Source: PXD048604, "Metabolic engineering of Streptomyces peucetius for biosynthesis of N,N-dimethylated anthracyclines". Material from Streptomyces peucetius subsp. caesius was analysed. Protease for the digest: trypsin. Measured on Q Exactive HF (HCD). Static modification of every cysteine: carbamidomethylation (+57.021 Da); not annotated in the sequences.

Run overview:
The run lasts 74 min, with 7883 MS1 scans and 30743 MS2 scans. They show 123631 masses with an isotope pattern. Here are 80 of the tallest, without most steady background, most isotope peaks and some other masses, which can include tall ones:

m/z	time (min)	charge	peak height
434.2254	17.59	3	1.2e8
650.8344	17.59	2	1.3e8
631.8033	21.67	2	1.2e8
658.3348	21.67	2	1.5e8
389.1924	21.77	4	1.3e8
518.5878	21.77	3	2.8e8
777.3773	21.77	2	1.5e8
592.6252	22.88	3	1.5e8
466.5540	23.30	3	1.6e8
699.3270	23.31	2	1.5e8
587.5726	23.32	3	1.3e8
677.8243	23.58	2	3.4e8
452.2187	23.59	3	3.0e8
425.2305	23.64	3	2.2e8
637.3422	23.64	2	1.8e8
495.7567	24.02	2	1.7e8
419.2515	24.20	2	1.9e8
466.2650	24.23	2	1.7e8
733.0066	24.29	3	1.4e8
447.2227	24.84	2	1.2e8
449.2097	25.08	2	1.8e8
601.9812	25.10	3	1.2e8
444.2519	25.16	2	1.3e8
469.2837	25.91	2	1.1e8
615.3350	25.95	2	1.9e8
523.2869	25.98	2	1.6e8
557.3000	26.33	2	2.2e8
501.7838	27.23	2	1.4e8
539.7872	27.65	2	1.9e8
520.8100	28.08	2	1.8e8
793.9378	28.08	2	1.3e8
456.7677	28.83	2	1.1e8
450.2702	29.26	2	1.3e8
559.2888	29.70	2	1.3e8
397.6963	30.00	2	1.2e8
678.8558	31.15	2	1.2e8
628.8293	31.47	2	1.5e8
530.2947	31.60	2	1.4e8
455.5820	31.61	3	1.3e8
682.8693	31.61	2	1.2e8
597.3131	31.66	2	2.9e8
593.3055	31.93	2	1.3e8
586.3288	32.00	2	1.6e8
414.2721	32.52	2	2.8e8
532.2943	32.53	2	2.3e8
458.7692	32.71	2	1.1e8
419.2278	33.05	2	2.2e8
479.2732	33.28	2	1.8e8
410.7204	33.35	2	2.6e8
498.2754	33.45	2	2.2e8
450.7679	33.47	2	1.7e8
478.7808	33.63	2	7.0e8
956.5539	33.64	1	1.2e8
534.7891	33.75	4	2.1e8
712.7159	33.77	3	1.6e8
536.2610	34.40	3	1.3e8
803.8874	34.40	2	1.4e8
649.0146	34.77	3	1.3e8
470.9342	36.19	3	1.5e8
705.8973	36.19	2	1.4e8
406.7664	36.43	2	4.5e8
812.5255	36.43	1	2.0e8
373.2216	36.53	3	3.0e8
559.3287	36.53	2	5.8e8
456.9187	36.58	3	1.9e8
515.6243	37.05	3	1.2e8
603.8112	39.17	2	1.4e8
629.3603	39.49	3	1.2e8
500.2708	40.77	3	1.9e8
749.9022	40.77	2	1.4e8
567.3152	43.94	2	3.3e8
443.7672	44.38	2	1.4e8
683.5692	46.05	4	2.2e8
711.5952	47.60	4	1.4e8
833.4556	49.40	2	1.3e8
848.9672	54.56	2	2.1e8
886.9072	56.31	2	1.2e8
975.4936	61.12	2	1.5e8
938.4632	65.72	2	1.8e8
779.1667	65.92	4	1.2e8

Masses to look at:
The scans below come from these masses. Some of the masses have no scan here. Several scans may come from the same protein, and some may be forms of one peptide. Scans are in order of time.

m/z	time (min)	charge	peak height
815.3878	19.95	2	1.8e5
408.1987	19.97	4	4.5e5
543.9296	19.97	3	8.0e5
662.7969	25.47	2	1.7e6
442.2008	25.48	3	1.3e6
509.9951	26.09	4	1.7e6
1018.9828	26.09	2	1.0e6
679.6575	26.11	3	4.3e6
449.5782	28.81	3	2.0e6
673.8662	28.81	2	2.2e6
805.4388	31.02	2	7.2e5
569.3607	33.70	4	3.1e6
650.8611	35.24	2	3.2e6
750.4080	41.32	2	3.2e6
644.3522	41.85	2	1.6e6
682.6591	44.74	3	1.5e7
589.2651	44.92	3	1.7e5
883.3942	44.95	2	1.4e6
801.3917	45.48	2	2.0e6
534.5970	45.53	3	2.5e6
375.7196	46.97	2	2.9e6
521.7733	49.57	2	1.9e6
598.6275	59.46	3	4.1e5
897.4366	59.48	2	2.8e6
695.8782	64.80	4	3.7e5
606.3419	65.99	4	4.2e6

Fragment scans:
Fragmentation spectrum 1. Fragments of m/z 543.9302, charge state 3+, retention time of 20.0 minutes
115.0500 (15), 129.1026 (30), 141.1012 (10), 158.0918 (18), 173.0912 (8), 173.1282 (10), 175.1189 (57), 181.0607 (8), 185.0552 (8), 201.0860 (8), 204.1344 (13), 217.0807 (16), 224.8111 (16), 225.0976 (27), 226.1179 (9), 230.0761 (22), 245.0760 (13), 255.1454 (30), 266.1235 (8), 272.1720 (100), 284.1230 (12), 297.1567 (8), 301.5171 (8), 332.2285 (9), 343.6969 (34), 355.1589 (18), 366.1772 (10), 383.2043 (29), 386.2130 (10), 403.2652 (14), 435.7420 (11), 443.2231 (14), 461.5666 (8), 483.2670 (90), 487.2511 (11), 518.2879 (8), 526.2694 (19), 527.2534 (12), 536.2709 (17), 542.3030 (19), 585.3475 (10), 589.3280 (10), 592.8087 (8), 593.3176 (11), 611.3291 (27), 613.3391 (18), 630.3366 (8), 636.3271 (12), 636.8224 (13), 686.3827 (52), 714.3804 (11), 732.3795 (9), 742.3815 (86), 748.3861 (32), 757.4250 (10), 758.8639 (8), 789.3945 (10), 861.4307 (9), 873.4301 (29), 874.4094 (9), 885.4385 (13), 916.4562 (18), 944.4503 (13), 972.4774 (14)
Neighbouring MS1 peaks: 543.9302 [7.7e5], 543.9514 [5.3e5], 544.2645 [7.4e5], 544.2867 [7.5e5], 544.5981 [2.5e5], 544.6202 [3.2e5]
Peak labels: 115.0500 [b2] | 158.0918 [y1-NH3] | 175.1189 [y1] | 230.0761 [b3] | 366.1772 [y6-NH3²⁺] | 386.2130 [y3] | 443.2231 [y7²⁺] | 483.2670 [y4] | 536.2709 [y9²⁺] | 592.8087 [y10²⁺] | 611.3291 [y5] | 636.3271 [y11²⁺] | 748.3861 [y6] | 885.4385 [y7] | 972.4774 [y8]
Proposed peptide: GGDESLVSHHQPPNR 0.99

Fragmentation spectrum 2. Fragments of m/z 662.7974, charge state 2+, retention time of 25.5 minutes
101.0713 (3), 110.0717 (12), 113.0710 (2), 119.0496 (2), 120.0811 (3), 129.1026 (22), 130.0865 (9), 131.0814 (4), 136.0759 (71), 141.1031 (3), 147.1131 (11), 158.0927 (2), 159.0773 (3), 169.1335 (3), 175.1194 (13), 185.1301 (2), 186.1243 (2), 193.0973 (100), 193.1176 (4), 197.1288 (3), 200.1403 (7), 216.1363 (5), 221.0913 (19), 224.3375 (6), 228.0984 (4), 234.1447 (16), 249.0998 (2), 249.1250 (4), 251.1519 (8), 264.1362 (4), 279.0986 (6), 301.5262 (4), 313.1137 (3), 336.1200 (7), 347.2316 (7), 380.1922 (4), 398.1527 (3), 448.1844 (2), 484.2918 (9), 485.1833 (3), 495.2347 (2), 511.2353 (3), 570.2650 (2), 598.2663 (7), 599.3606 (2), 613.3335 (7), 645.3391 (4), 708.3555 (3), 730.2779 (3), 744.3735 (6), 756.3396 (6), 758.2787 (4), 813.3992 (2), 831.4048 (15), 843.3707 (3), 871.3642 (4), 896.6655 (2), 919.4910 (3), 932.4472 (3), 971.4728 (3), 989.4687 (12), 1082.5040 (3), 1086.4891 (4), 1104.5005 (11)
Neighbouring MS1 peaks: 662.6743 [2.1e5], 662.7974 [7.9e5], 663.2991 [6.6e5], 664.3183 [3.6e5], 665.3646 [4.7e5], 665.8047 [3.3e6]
Peak labels: 110.0717 [immonium H] | 129.1026 [y1-H2O] | 130.0865 [y1-NH3] | 131.0814 [internal GT-CO] | 136.0759 [immonium Y] | 147.1131 [y1] | 159.0773 [internal GT] | 193.0973 [a2] | 216.1363 [y2-H2O] | 221.0913 [b2] | 234.1447 [y2] | 251.1519 [internal HL] | 279.0986 [internal YD] | 336.1200 [b3] | 347.2316 [y3] | 380.1922 [internal EHL] | 398.1527 [internal MEH] | 484.2918 [y4] | 485.1833 [internal SMEH] | 495.2347 [y9²⁺] | 511.2353 [internal MEHL] | 613.3335 [y5] | 744.3735 [y6] | 813.3992 [y7-H2O] | 831.4048 [y7] | 932.4472 [y8] | 971.4728 [y9-H2O] | 989.4687 [y9] | 1086.4891 [y10-H2O] | 1104.5005 [y10]
Proposed peptide: GYDGTSMEHLSK 0.99
Source protein: TetR/AcrR family transcriptional regulator (OGH68_18870, A0ABY6IC71)

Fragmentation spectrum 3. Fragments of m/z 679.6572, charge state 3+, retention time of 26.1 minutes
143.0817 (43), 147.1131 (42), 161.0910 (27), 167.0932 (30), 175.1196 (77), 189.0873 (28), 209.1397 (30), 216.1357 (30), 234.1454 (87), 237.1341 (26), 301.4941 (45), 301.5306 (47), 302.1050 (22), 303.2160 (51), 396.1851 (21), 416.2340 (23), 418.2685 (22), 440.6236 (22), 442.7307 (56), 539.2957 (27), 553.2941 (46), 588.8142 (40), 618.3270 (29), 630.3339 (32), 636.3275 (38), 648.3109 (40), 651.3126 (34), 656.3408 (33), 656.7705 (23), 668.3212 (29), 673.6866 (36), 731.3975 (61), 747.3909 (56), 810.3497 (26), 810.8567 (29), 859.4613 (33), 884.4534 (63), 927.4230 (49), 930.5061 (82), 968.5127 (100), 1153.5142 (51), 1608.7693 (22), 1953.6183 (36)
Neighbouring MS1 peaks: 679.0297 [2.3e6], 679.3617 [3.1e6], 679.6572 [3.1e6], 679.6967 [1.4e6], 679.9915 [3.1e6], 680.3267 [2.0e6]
Peak labels: 147.1131 [y1] | 161.0910 [a2] | 189.0873 [b2] | 216.1357 [y2-H2O] | 234.1454 [y2] | 418.2685 [y4] | 442.7307 [y8²⁺] | 648.3109 [y6] | 668.3212 [y12-H2O²⁺] | 747.3909 [y7] | 810.3497 [b15²⁺] | 810.8567 [b15²⁺ iso1] | 884.4534 [y8] | 927.4230 [b9] | 1153.5142 [b11]
Proposed peptide: STTGTHVENPEHVDDALSK 0.90
Likely co-fragmented peptide: QREEIIAAGHAQIEADRK (3+, m/z 679.03): 303.2160 [y2] | 656.3408 [b5] | 859.4613 [y7] | 930.5061 [y8] | 968.5127 [b9]

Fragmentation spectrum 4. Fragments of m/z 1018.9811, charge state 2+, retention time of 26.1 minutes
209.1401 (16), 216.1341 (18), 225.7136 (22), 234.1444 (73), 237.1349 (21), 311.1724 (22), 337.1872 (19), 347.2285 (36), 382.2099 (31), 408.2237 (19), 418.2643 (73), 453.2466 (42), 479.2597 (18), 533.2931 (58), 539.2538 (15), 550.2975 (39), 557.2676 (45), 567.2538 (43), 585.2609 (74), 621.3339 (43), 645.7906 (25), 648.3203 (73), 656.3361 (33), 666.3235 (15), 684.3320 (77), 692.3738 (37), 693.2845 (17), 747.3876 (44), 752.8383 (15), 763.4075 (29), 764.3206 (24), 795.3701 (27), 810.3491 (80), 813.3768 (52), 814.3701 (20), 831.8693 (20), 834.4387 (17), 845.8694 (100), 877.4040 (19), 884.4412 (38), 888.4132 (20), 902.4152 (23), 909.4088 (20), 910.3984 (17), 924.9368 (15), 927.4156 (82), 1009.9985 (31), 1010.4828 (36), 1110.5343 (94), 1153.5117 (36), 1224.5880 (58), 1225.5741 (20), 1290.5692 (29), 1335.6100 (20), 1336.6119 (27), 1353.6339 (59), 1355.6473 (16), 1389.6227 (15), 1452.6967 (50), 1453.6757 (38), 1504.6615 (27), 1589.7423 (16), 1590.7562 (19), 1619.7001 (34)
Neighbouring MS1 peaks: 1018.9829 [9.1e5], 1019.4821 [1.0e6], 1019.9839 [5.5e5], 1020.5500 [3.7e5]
The same neutral mass as scan 3, in a different charge state and at about the same time. Recurring here: that scan's b9, b11, b15²⁺, y2, y4, y6, y7 and y8.
Peak labels: 209.1401 [internal HV-CO] | 216.1341 [y2-H2O] | 234.1444 [y2] | 237.1349 [internal HV] | 347.2285 [y3] | 418.2643 [y4] | 533.2931 [y5] | 557.2676 [a6] | 567.2538 [b6-H2O] | 585.2609 [b6] | 645.7906 [b12²⁺] | 648.3203 [y6] | 656.3361 [a7] | 666.3235 [b7-H2O] | 684.3320 [b7] | 693.2845 [internal PEHVDD] | 747.3876 [y7] | 752.8383 [b14²⁺] | 795.3701 [y14²⁺] | 810.3491 [b15²⁺] | 813.3768 [b8] | 845.8694 [b16²⁺] | 884.4412 [y8] | 902.4152 [b17²⁺] | 909.4088 [b9-H2O] | 910.3984 [b9-NH3] | 924.9368 [y17²⁺] | 927.4156 [b9] | 1110.5343 [y10] | 1153.5117 [b11] | 1224.5880 [y11] | 1290.5692 [b12] | 1335.6100 [y12-H2O] | 1336.6119 [y12-NH3] | 1353.6339 [y12] | 1389.6227 [b13] | 1452.6967 [y13] | 1504.6615 [b14] | 1589.7423 [y14] | 1590.7562 [y14 iso1] | 1619.7001 [b15]
Proposed peptide: STTGTHVENPEHVDDALSK 0.99

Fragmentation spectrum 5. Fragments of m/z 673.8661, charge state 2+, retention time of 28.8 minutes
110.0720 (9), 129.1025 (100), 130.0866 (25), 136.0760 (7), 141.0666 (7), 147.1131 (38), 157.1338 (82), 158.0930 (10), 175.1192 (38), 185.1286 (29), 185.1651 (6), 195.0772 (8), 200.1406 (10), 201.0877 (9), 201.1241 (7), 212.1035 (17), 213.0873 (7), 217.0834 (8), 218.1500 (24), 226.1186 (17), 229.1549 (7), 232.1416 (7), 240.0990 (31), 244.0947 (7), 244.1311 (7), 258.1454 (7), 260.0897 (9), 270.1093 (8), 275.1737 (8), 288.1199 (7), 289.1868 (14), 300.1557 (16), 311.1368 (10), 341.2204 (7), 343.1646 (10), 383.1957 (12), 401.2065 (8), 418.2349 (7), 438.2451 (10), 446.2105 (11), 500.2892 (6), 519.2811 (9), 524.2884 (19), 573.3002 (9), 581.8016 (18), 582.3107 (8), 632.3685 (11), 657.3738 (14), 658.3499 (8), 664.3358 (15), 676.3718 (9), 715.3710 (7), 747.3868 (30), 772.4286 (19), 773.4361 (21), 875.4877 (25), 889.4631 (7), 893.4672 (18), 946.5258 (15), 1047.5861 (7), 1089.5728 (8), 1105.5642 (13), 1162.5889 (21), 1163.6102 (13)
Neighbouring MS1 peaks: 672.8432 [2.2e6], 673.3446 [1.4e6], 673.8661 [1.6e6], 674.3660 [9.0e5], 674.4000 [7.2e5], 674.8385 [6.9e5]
Peak labels: 129.1025 [y1-H2O] | 130.0866 [y1-NH3] | 147.1131 [y1] | 157.1338 [a2] | 185.1286 [b2] | 200.1406 [y2-H2O] | 201.0877 [internal EA] | 201.1241 [y2-NH3] | 217.0834 [internal DT] | 218.1500 [y2] | 244.1311 [internal KD] | 270.1093 [internal DTA-H2O] | 288.1199 [internal DTA] | 289.1868 [y3] | 300.1557 [b3] | 383.1957 [b4-H2O] | 401.2065 [b4] | 418.2349 [y4] | 438.2451 [y8²⁺] | 519.2811 [y5] | 524.2884 [y10²⁺] | 581.8016 [y11²⁺] | 632.3685 [y6] | 715.3710 [b7] | 747.3868 [y7] | 875.4877 [y8] | 946.5258 [y9] | 1047.5861 [y10] | 1162.5889 [y11]
Proposed peptide: AIDTAKDLTEAAK 0.99
Source protein: Nucleotidyltransferase family protein (OGH68_16590, A0ABY6I9R4)

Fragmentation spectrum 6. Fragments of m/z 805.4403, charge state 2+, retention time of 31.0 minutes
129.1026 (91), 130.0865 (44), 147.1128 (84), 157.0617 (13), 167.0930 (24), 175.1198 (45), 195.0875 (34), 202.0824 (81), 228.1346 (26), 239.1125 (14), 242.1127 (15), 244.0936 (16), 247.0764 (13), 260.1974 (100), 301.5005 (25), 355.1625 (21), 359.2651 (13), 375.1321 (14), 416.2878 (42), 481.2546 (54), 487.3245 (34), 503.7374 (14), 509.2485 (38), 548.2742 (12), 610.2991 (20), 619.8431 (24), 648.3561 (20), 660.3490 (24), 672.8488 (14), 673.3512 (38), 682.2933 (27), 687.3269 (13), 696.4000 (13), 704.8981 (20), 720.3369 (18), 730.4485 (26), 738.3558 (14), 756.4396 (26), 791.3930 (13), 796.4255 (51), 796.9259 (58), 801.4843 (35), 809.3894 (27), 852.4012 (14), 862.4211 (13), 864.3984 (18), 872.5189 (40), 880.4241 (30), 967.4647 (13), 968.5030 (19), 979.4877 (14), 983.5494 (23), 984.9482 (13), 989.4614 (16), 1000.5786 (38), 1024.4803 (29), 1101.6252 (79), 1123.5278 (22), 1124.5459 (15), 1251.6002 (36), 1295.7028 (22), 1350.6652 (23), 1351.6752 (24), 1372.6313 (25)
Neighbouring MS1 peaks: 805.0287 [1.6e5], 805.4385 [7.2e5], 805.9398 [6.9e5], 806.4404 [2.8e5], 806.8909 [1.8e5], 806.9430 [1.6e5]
Peak labels: 129.1026 [y1-H2O] | 130.0865 [y1-NH3] | 147.1128 [y1] | 167.0930 [internal GH-CO] | 195.0875 [internal GH] | 202.0824 [b2] | 228.1346 [internal NI] | 239.1125 [internal HT] | 260.1974 [y2] | 355.1625 [b4-NH3] | 359.2651 [y3] | 416.2878 [y4] | 481.2546 [a5] | 487.3245 [y5] | 503.7374 [b11-H2O²⁺] | 509.2485 [b5] | 610.2991 [b6] | 619.8431 [y13²⁺] | 648.3561 [y14²⁺] | 704.8981 [y15²⁺] | 720.3369 [b7-H2O] | 730.4485 [y8] | 738.3558 [b7] | 796.4255 [precursor-H2O²⁺] | 796.9259 [precursor-NH3²⁺] | 801.4843 [y9] | 809.3894 [b8] | 862.4211 [b9-H2O] | 872.5189 [y10] | 880.4241 [b9] | 967.4647 [b10] | 983.5494 [y11-NH3] | 1000.5786 [y11] | 1024.4803 [b11] | 1101.6252 [y12] | 1251.6002 [b14] | 1295.7028 [y14] | 1350.6652 [b15] | 1351.6752 [b15 iso1]
Proposed peptide: SNIGHTQAASGVAGVIK 0.99

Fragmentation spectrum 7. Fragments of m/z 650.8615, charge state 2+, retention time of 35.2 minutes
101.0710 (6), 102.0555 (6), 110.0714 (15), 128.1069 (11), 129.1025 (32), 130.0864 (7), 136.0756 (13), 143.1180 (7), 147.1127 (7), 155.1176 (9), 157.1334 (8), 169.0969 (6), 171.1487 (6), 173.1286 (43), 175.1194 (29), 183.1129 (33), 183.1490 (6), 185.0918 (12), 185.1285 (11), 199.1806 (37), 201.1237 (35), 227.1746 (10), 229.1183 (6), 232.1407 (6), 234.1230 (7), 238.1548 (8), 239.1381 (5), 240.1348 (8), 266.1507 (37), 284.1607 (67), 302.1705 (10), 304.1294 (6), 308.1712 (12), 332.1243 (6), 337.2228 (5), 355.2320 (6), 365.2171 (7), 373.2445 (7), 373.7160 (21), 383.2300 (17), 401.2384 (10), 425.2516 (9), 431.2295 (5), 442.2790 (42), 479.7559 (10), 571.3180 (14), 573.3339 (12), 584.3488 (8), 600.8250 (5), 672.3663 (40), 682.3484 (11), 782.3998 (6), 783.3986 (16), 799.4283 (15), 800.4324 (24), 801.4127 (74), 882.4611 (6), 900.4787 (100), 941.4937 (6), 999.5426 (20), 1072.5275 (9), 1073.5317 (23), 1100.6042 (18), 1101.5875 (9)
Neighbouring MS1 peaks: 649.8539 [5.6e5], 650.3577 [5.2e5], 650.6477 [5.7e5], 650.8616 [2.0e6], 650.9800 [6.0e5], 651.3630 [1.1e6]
Peak labels: 102.0555 [immonium E] | 173.1286 [a2] | 175.1194 [y1] | 183.1129 [b2-H2O] | 201.1237 [b2] | 229.1183 [internal VE] | 232.1407 [y2] | 284.1607 [b3-H2O] | 302.1705 [b3] | 373.2445 [a4] | 383.2300 [b4-H2O] | 401.2384 [b4] | 425.2516 [y4-NH3] | 442.2790 [y4] | 571.3180 [y5] | 672.3663 [y6] | 783.3986 [y7-H2O] | 801.4127 [y7] | 882.4611 [y8-H2O] | 900.4787 [y8] | 999.5426 [y9] | 1100.6042 [y10]
Proposed peptide: VTTVVETEPLGR 0.99
Source protein: Nucleotidyltransferase family protein (OGH68_16590, A0ABY6I9R4)

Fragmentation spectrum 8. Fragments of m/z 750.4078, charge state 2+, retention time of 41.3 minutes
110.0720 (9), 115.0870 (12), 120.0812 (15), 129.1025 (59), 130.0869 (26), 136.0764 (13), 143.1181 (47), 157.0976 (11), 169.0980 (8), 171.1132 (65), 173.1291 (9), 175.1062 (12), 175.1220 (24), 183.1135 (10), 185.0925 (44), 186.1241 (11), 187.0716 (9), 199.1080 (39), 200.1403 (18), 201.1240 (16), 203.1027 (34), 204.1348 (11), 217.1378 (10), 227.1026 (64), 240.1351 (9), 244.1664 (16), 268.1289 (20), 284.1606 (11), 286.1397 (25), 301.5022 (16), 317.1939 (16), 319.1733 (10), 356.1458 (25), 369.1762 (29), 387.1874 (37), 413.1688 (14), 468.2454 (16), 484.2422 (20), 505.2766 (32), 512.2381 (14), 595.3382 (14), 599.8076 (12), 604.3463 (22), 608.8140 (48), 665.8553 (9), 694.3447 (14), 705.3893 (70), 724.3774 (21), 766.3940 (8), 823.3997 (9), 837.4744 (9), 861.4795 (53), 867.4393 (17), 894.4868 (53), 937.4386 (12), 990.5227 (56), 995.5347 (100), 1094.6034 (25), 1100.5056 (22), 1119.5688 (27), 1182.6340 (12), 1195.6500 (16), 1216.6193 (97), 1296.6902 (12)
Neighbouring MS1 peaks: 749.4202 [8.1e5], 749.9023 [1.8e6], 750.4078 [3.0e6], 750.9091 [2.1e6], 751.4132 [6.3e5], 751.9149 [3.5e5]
Peak labels: 129.1025 [internal GV-CO] | 143.1181 [a2] | 157.0976 [internal GV] | 171.1132 [b2] | 173.1291 [internal VT-CO] | 175.1220 [y1] | 183.1135 [internal VT-H2O] | 187.0716 [internal EG] | 199.1080 [internal PE-CO] | 201.1240 [internal VT] | 227.1026 [internal PE] | 268.1289 [internal EGV-H2O] | 286.1397 [internal EGV] | 319.1733 [y3] | 356.1458 [internal PEE] | 387.1874 [internal EGVT] | 413.1688 [internal PEEG] | 505.2766 [y5] | 512.2381 [internal PEEGV] | 599.8076 [y12-H2O²⁺] | 604.3463 [y6] | 608.8140 [y12²⁺] | 705.3893 [y7] | 861.4795 [y9] | 990.5227 [y10] | 995.5347 [b10] | 1119.5688 [y11] | 1216.6193 [y12]
Proposed peptide: AVLPEEGVTVSVSGR 0.99

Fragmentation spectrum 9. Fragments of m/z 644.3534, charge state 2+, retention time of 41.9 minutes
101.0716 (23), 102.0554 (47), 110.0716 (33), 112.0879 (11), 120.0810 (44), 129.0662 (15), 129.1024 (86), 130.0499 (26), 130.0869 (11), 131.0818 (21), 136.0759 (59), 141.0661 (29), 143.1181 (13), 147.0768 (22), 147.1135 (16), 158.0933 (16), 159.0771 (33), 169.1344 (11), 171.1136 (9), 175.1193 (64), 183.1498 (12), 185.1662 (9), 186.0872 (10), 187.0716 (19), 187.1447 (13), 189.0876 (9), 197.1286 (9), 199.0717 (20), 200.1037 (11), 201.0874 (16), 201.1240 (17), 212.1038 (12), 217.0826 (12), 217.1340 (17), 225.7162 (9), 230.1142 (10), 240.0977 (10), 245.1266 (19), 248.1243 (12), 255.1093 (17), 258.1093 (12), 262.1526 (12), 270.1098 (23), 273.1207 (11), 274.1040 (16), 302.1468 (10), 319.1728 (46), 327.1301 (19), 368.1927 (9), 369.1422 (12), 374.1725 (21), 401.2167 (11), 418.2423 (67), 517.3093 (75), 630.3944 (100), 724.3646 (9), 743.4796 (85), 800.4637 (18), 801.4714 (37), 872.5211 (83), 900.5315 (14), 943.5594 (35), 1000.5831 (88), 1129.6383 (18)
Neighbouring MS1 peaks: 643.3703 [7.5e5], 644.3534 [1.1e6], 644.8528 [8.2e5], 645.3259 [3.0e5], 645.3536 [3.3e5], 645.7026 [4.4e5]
Peak labels: 101.0716 [internal GA-CO] | 102.0554 [immonium E] | 112.0879 [immonium R-NH3] | 129.0662 [internal GA] | 131.0818 [a2] | 141.0661 [b2-H2O] | 158.0933 [y1-NH3] | 159.0771 [b2] | 175.1193 [y1] | 187.0716 [internal EG] | 189.0876 [internal SE-CO] | 199.0717 [internal SE-H2O] | 201.0874 [internal AE] | 217.0826 [internal SE] | 240.0977 [internal EGA-H2O] | 245.1266 [y2-NH3] | 258.1093 [internal EGA] | 262.1526 [y2] | 270.1098 [b3-H2O] | 274.1040 [internal SEG] | 302.1468 [y3-NH3] | 319.1728 [y3] | 327.1301 [b4-H2O] | 401.2167 [y4-NH3] | 418.2423 [y4] | 517.3093 [y5] | 630.3944 [y6] | 743.4796 [y7] | 872.5211 [y8] | 943.5594 [y9] | 1000.5831 [y10]
Proposed peptide: ASEGAELLVVGSR 0.99

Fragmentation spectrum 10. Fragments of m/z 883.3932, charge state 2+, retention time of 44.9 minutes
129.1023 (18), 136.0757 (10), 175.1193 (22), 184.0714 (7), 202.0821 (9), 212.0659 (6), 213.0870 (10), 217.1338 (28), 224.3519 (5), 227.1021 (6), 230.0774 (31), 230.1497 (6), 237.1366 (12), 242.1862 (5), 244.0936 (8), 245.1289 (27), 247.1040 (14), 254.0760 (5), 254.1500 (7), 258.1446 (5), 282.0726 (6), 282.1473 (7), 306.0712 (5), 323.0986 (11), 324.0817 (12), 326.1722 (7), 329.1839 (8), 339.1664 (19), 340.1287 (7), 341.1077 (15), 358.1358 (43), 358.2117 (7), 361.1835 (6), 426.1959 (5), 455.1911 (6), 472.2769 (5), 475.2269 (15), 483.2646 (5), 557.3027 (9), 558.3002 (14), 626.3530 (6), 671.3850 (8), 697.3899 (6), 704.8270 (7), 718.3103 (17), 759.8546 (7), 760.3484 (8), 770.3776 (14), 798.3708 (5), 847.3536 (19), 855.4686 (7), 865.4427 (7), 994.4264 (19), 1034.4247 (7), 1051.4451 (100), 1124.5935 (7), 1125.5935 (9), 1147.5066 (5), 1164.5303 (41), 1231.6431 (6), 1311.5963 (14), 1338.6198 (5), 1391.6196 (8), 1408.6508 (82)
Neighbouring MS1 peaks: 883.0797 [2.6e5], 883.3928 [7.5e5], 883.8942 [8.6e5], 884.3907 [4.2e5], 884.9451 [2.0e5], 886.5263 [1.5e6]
Peak labels: 175.1193 [y1] | 202.0821 [a2] | 212.0659 [b2-H2O] | 217.1338 [internal PF-CO] | 230.0774 [b2] | 244.0936 [internal DQ] | 245.1289 [internal PF] | 340.1287 [b3-H2O] | 341.1077 [b3-NH3] | 358.1358 [b3] | 358.2117 [internal PFL] | 361.1835 [y3] | 455.1911 [b4] | 475.2269 [y4] | 704.8270 [y12²⁺] | 718.3103 [y6] | 759.8546 [y13-H2O²⁺] | 760.3484 [y13-NH3²⁺] | 847.3536 [y7] | 994.4264 [y8] | 1034.4247 [y9-NH3] | 1051.4451 [y9] | 1147.5066 [y10-NH3] | 1164.5303 [y10] | 1311.5963 [y11] | 1391.6196 [y12-NH3] | 1408.6508 [y12]
Proposed peptide: NDQPFLGFENENGER 0.99

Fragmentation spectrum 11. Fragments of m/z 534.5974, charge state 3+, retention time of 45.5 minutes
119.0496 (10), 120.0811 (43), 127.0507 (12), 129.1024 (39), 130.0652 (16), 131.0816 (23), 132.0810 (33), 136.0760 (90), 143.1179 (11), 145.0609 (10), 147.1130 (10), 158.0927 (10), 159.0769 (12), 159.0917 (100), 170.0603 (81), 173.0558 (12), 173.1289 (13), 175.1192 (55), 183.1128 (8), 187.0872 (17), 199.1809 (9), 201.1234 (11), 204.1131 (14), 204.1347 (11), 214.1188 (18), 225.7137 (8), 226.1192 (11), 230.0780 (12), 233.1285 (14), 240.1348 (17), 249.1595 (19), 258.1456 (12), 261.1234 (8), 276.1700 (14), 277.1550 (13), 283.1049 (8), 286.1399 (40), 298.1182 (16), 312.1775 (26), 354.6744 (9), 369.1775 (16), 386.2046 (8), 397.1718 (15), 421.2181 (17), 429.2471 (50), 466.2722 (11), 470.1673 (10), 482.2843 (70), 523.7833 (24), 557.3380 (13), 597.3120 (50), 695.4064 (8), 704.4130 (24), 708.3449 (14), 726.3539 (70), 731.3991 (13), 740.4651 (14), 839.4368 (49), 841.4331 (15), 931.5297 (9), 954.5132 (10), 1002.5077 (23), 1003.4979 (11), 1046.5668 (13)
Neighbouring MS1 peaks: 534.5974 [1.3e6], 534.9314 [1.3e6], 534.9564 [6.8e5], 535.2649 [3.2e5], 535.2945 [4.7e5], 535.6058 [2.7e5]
Peak labels: 136.0760 [immonium Y] | 145.0609 [internal GD-CO] | 158.0927 [y1-NH3] | 159.0917 [immonium W] | 173.0558 [internal GD] | 175.1192 [y1] | 249.1595 [internal LY-CO] | 277.1550 [internal LY] | 286.1399 [internal GDL] | 298.1182 [b2-NH3] | 312.1775 [y2] | 354.6744 [y6-H2O²⁺] | 470.1673 [b4-NH3] | 482.2843 [y4] | 597.3120 [y5] | 708.3449 [y12²⁺] | 726.3539 [y6] | 839.4368 [y7] | 1002.5077 [y8]
Proposed peptide: WQGDLYLEDGLHR 0.99
Source protein: Type II toxin-antitoxin system VapB family antitoxin (OGH68_17680, A0ABY6I808)

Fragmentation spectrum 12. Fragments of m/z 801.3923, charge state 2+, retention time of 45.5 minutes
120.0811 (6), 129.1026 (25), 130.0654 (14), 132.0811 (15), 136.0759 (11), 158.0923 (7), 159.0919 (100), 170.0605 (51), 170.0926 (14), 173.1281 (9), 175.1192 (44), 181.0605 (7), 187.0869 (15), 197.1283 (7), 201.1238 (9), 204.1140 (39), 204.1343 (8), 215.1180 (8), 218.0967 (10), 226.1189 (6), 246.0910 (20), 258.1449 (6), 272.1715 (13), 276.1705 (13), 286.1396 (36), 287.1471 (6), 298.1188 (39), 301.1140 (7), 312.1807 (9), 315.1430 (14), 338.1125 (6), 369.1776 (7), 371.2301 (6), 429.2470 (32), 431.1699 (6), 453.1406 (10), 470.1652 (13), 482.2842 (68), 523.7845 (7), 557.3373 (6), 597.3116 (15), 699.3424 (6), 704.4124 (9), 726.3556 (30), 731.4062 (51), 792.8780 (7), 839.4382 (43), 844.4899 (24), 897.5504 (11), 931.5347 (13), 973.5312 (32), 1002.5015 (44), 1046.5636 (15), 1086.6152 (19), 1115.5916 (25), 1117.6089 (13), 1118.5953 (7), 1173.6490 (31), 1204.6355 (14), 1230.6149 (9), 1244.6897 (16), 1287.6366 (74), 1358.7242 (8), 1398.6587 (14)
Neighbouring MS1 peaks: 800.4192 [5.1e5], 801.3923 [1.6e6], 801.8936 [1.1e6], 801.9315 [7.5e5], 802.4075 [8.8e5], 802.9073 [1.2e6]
Same neutral mass as scan 11, in a different charge state and at about the same time. Shared peaks include that scan's y1, y2, y4, y5, y6, y7 and y8.
Peak labels: 136.0759 [immonium Y] | 158.0923 [y1-NH3] | 159.0919 [immonium W] | 175.1192 [y1] | 286.1396 [internal GDL] | 298.1188 [b2-NH3] | 301.1140 [internal QGD] | 312.1807 [y2] | 315.1430 [b2] | 470.1652 [b4-NH3] | 482.2842 [y4] | 597.3116 [y5] | 699.3424 [y12-H2O²⁺] | 726.3556 [y6] | 792.8780 [precursor-NH3²⁺] | 839.4382 [y7] | 1002.5015 [y8] | 1115.5916 [y9] | 1230.6149 [y10] | 1287.6366 [y11] | 1398.6587 [y12-NH3]
Proposed peptide: WQGDLYLEDGLHR 0.99
Source protein: Type II toxin-antitoxin system VapB family antitoxin (OGH68_17680, A0ABY6I808)

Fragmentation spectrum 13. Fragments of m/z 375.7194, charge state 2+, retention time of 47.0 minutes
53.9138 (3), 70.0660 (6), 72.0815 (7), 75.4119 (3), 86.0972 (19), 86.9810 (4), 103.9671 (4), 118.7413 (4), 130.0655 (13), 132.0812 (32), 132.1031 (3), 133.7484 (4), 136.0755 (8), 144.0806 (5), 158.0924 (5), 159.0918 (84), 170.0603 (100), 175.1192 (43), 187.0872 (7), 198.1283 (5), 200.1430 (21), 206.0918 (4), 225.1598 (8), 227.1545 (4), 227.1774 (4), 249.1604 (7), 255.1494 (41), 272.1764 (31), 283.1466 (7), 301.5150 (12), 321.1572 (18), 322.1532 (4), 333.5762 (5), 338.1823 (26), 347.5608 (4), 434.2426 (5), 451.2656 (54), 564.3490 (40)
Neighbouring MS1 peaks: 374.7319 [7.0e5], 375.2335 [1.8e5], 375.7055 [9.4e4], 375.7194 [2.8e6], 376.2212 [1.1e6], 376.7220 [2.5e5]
Peak labels: nothing assigned
Proposed peptide: not identified

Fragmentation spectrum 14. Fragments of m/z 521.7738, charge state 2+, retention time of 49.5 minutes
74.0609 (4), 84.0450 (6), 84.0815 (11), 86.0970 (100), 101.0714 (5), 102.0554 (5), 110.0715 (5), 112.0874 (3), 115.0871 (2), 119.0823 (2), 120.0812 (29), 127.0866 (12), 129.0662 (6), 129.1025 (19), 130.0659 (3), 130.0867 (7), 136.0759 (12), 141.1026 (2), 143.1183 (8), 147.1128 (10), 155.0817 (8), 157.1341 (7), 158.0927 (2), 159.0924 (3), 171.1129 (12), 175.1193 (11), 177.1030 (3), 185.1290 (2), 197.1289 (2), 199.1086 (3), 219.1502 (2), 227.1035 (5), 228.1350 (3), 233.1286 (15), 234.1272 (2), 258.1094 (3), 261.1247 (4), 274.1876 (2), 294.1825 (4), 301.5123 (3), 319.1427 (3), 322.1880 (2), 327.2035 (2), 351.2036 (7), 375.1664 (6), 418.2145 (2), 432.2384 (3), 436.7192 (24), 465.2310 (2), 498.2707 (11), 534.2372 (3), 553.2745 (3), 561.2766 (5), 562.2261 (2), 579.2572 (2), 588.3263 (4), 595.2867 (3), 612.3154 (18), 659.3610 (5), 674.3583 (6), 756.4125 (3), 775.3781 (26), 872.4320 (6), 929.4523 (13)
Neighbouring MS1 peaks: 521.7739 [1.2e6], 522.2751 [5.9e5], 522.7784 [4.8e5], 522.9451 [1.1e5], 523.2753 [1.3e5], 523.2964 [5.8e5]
Peak labels: 84.0815 [immonium K-NH3] | 86.0970 [immonium L/I] | 120.0812 [immonium F] | 127.0866 [internal GP-CO] | 129.1025 [y1-H2O] | 130.0867 [y1-NH3] | 136.0759 [immonium Y] | 143.1183 [a2] | 147.1128 [y1] | 155.0817 [internal GP] | 171.1129 [b2] | 233.1286 [internal PY-CO] | 261.1247 [internal PY] | 294.1825 [y2] | 319.1427 [internal NFG] | 351.2036 [y3] | 375.1664 [internal PYN] | 436.7192 [y7²⁺] | 465.2310 [y8²⁺] | 498.2707 [y4] | 579.2572 [internal PYNFG] | 595.2867 [y5-NH3] | 612.3154 [y5] | 775.3781 [y6] | 872.4320 [y7] | 929.4523 [y8]
Proposed peptide: IGPYNFGFK 0.99

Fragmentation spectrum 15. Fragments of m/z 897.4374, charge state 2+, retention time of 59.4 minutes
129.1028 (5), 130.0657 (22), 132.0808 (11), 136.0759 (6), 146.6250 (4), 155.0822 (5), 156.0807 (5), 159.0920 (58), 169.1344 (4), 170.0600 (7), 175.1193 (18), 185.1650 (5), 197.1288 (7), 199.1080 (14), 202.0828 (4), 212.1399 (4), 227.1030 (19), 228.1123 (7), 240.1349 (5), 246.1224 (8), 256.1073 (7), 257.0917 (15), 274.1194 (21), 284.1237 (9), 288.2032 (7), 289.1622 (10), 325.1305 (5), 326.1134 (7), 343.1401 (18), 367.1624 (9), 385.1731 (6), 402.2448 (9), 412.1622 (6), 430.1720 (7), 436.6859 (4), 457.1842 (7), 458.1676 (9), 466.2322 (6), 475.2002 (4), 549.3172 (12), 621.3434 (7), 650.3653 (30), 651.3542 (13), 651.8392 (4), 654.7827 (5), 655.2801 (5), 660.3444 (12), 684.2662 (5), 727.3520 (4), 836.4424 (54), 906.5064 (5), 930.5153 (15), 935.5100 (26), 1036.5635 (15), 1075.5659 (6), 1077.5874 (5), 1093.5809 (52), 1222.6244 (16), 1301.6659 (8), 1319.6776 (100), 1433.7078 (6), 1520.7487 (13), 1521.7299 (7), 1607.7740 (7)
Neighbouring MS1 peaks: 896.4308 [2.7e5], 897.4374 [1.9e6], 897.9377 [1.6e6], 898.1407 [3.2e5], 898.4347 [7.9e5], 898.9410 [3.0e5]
Peak labels: 159.0920 [immonium W] | 175.1193 [y1] | 199.1080 [internal PE-CO] | 202.0828 [internal SN] | 227.1030 [internal PE] | 246.1224 [a2] | 256.1073 [b2-H2O] | 274.1194 [b2] | 284.1237 [internal PEG] | 288.2032 [y2] | 343.1401 [b3-H2O] | 385.1731 [internal PEGT] | 402.2448 [y3] | 457.1842 [b4-H2O] | 458.1676 [b4-NH3] | 475.2002 [b4] | 549.3172 [y4] | 650.3653 [y5] | 660.3444 [y11²⁺] | 684.2662 [b6-NH3] | 836.4424 [y6] | 935.5100 [y7] | 1036.5635 [y8] | 1075.5659 [y9-H2O] | 1093.5809 [y9] | 1222.6244 [y10] | 1301.6659 [y11-H2O] | 1319.6776 [y11] | 1433.7078 [y12] | 1520.7487 [y13] | 1607.7740 [y14]
Proposed peptide: WSSNPEGTVWTFNLR 0.99

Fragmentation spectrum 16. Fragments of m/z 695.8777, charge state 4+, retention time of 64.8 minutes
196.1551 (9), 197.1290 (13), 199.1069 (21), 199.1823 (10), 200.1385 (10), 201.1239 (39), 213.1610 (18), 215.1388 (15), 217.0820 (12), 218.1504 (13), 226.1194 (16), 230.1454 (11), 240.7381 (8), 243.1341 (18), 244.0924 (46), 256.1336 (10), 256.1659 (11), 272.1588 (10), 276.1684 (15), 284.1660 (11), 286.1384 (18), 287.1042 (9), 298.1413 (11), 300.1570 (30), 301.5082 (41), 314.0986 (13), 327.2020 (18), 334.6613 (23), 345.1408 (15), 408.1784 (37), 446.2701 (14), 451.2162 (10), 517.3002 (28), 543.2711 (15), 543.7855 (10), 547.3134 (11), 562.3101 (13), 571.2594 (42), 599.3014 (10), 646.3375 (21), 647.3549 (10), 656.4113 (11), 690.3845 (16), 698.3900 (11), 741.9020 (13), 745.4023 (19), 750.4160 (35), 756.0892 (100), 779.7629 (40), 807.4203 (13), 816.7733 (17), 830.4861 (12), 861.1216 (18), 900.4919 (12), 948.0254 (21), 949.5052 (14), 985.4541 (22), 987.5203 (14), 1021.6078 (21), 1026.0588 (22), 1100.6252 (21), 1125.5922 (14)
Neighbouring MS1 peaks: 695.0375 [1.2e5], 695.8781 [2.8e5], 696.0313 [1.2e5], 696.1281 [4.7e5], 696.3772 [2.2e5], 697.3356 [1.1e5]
Peak labels: nothing assigned
Proposed peptide: unidentified

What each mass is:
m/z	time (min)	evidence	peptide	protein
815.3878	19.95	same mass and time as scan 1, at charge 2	GGDESLVSHHQPPNR	-
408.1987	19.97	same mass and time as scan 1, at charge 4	GGDESLVSHHQPPNR	-
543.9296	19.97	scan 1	GGDESLVSHHQPPNR	-
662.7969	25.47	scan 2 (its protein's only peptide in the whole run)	GYDGTSMEHLSK	TetR/AcrR family transcriptional regulator (A0ABY6IC71) (rests on one peptide)
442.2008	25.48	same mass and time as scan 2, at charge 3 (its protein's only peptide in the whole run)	GYDGTSMEHLSK	TetR/AcrR family transcriptional regulator (A0ABY6IC71) (rests on one peptide)
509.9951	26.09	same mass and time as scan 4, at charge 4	STTGTHVENPEHVDDALSK	-
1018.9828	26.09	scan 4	STTGTHVENPEHVDDALSK	-
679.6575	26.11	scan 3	STTGTHVENPEHVDDALSK	-
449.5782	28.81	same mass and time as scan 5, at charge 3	AIDTAKDLTEAAK	Nucleotidyltransferase family protein (A0ABY6I9R4)
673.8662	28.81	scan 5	AIDTAKDLTEAAK	Nucleotidyltransferase family protein (A0ABY6I9R4)
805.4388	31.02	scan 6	SNIGHTQAASGVAGVIK	-
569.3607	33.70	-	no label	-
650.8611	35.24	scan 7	VTTVVETEPLGR	Nucleotidyltransferase family protein (A0ABY6I9R4)
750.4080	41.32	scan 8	AVLPEEGVTVSVSGR	-
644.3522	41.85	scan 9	ASEGAELLVVGSR	-
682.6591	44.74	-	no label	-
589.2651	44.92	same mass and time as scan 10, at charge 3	NDQPFLGFENENGER	-
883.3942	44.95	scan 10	NDQPFLGFENENGER	-
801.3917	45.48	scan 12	WQGDLYLEDGLHR	Type II toxin-antitoxin system VapB family antitoxin (A0ABY6I808)
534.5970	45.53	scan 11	WQGDLYLEDGLHR	Type II toxin-antitoxin system VapB family antitoxin (A0ABY6I808)
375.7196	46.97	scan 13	no label	-
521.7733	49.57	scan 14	IGPYNFGFK	-
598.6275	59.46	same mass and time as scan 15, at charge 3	WSSNPEGTVWTFNLR	-
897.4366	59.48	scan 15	WSSNPEGTVWTFNLR	-
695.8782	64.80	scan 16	no label	-
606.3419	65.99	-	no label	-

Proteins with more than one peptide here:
- Scans 5 and 7: 2 peptides of Nucleotidyltransferase family protein (OGH68_16590, A0ABY6I9R4). These scans cover residues 82-93 and 221-233 of its 240 residues.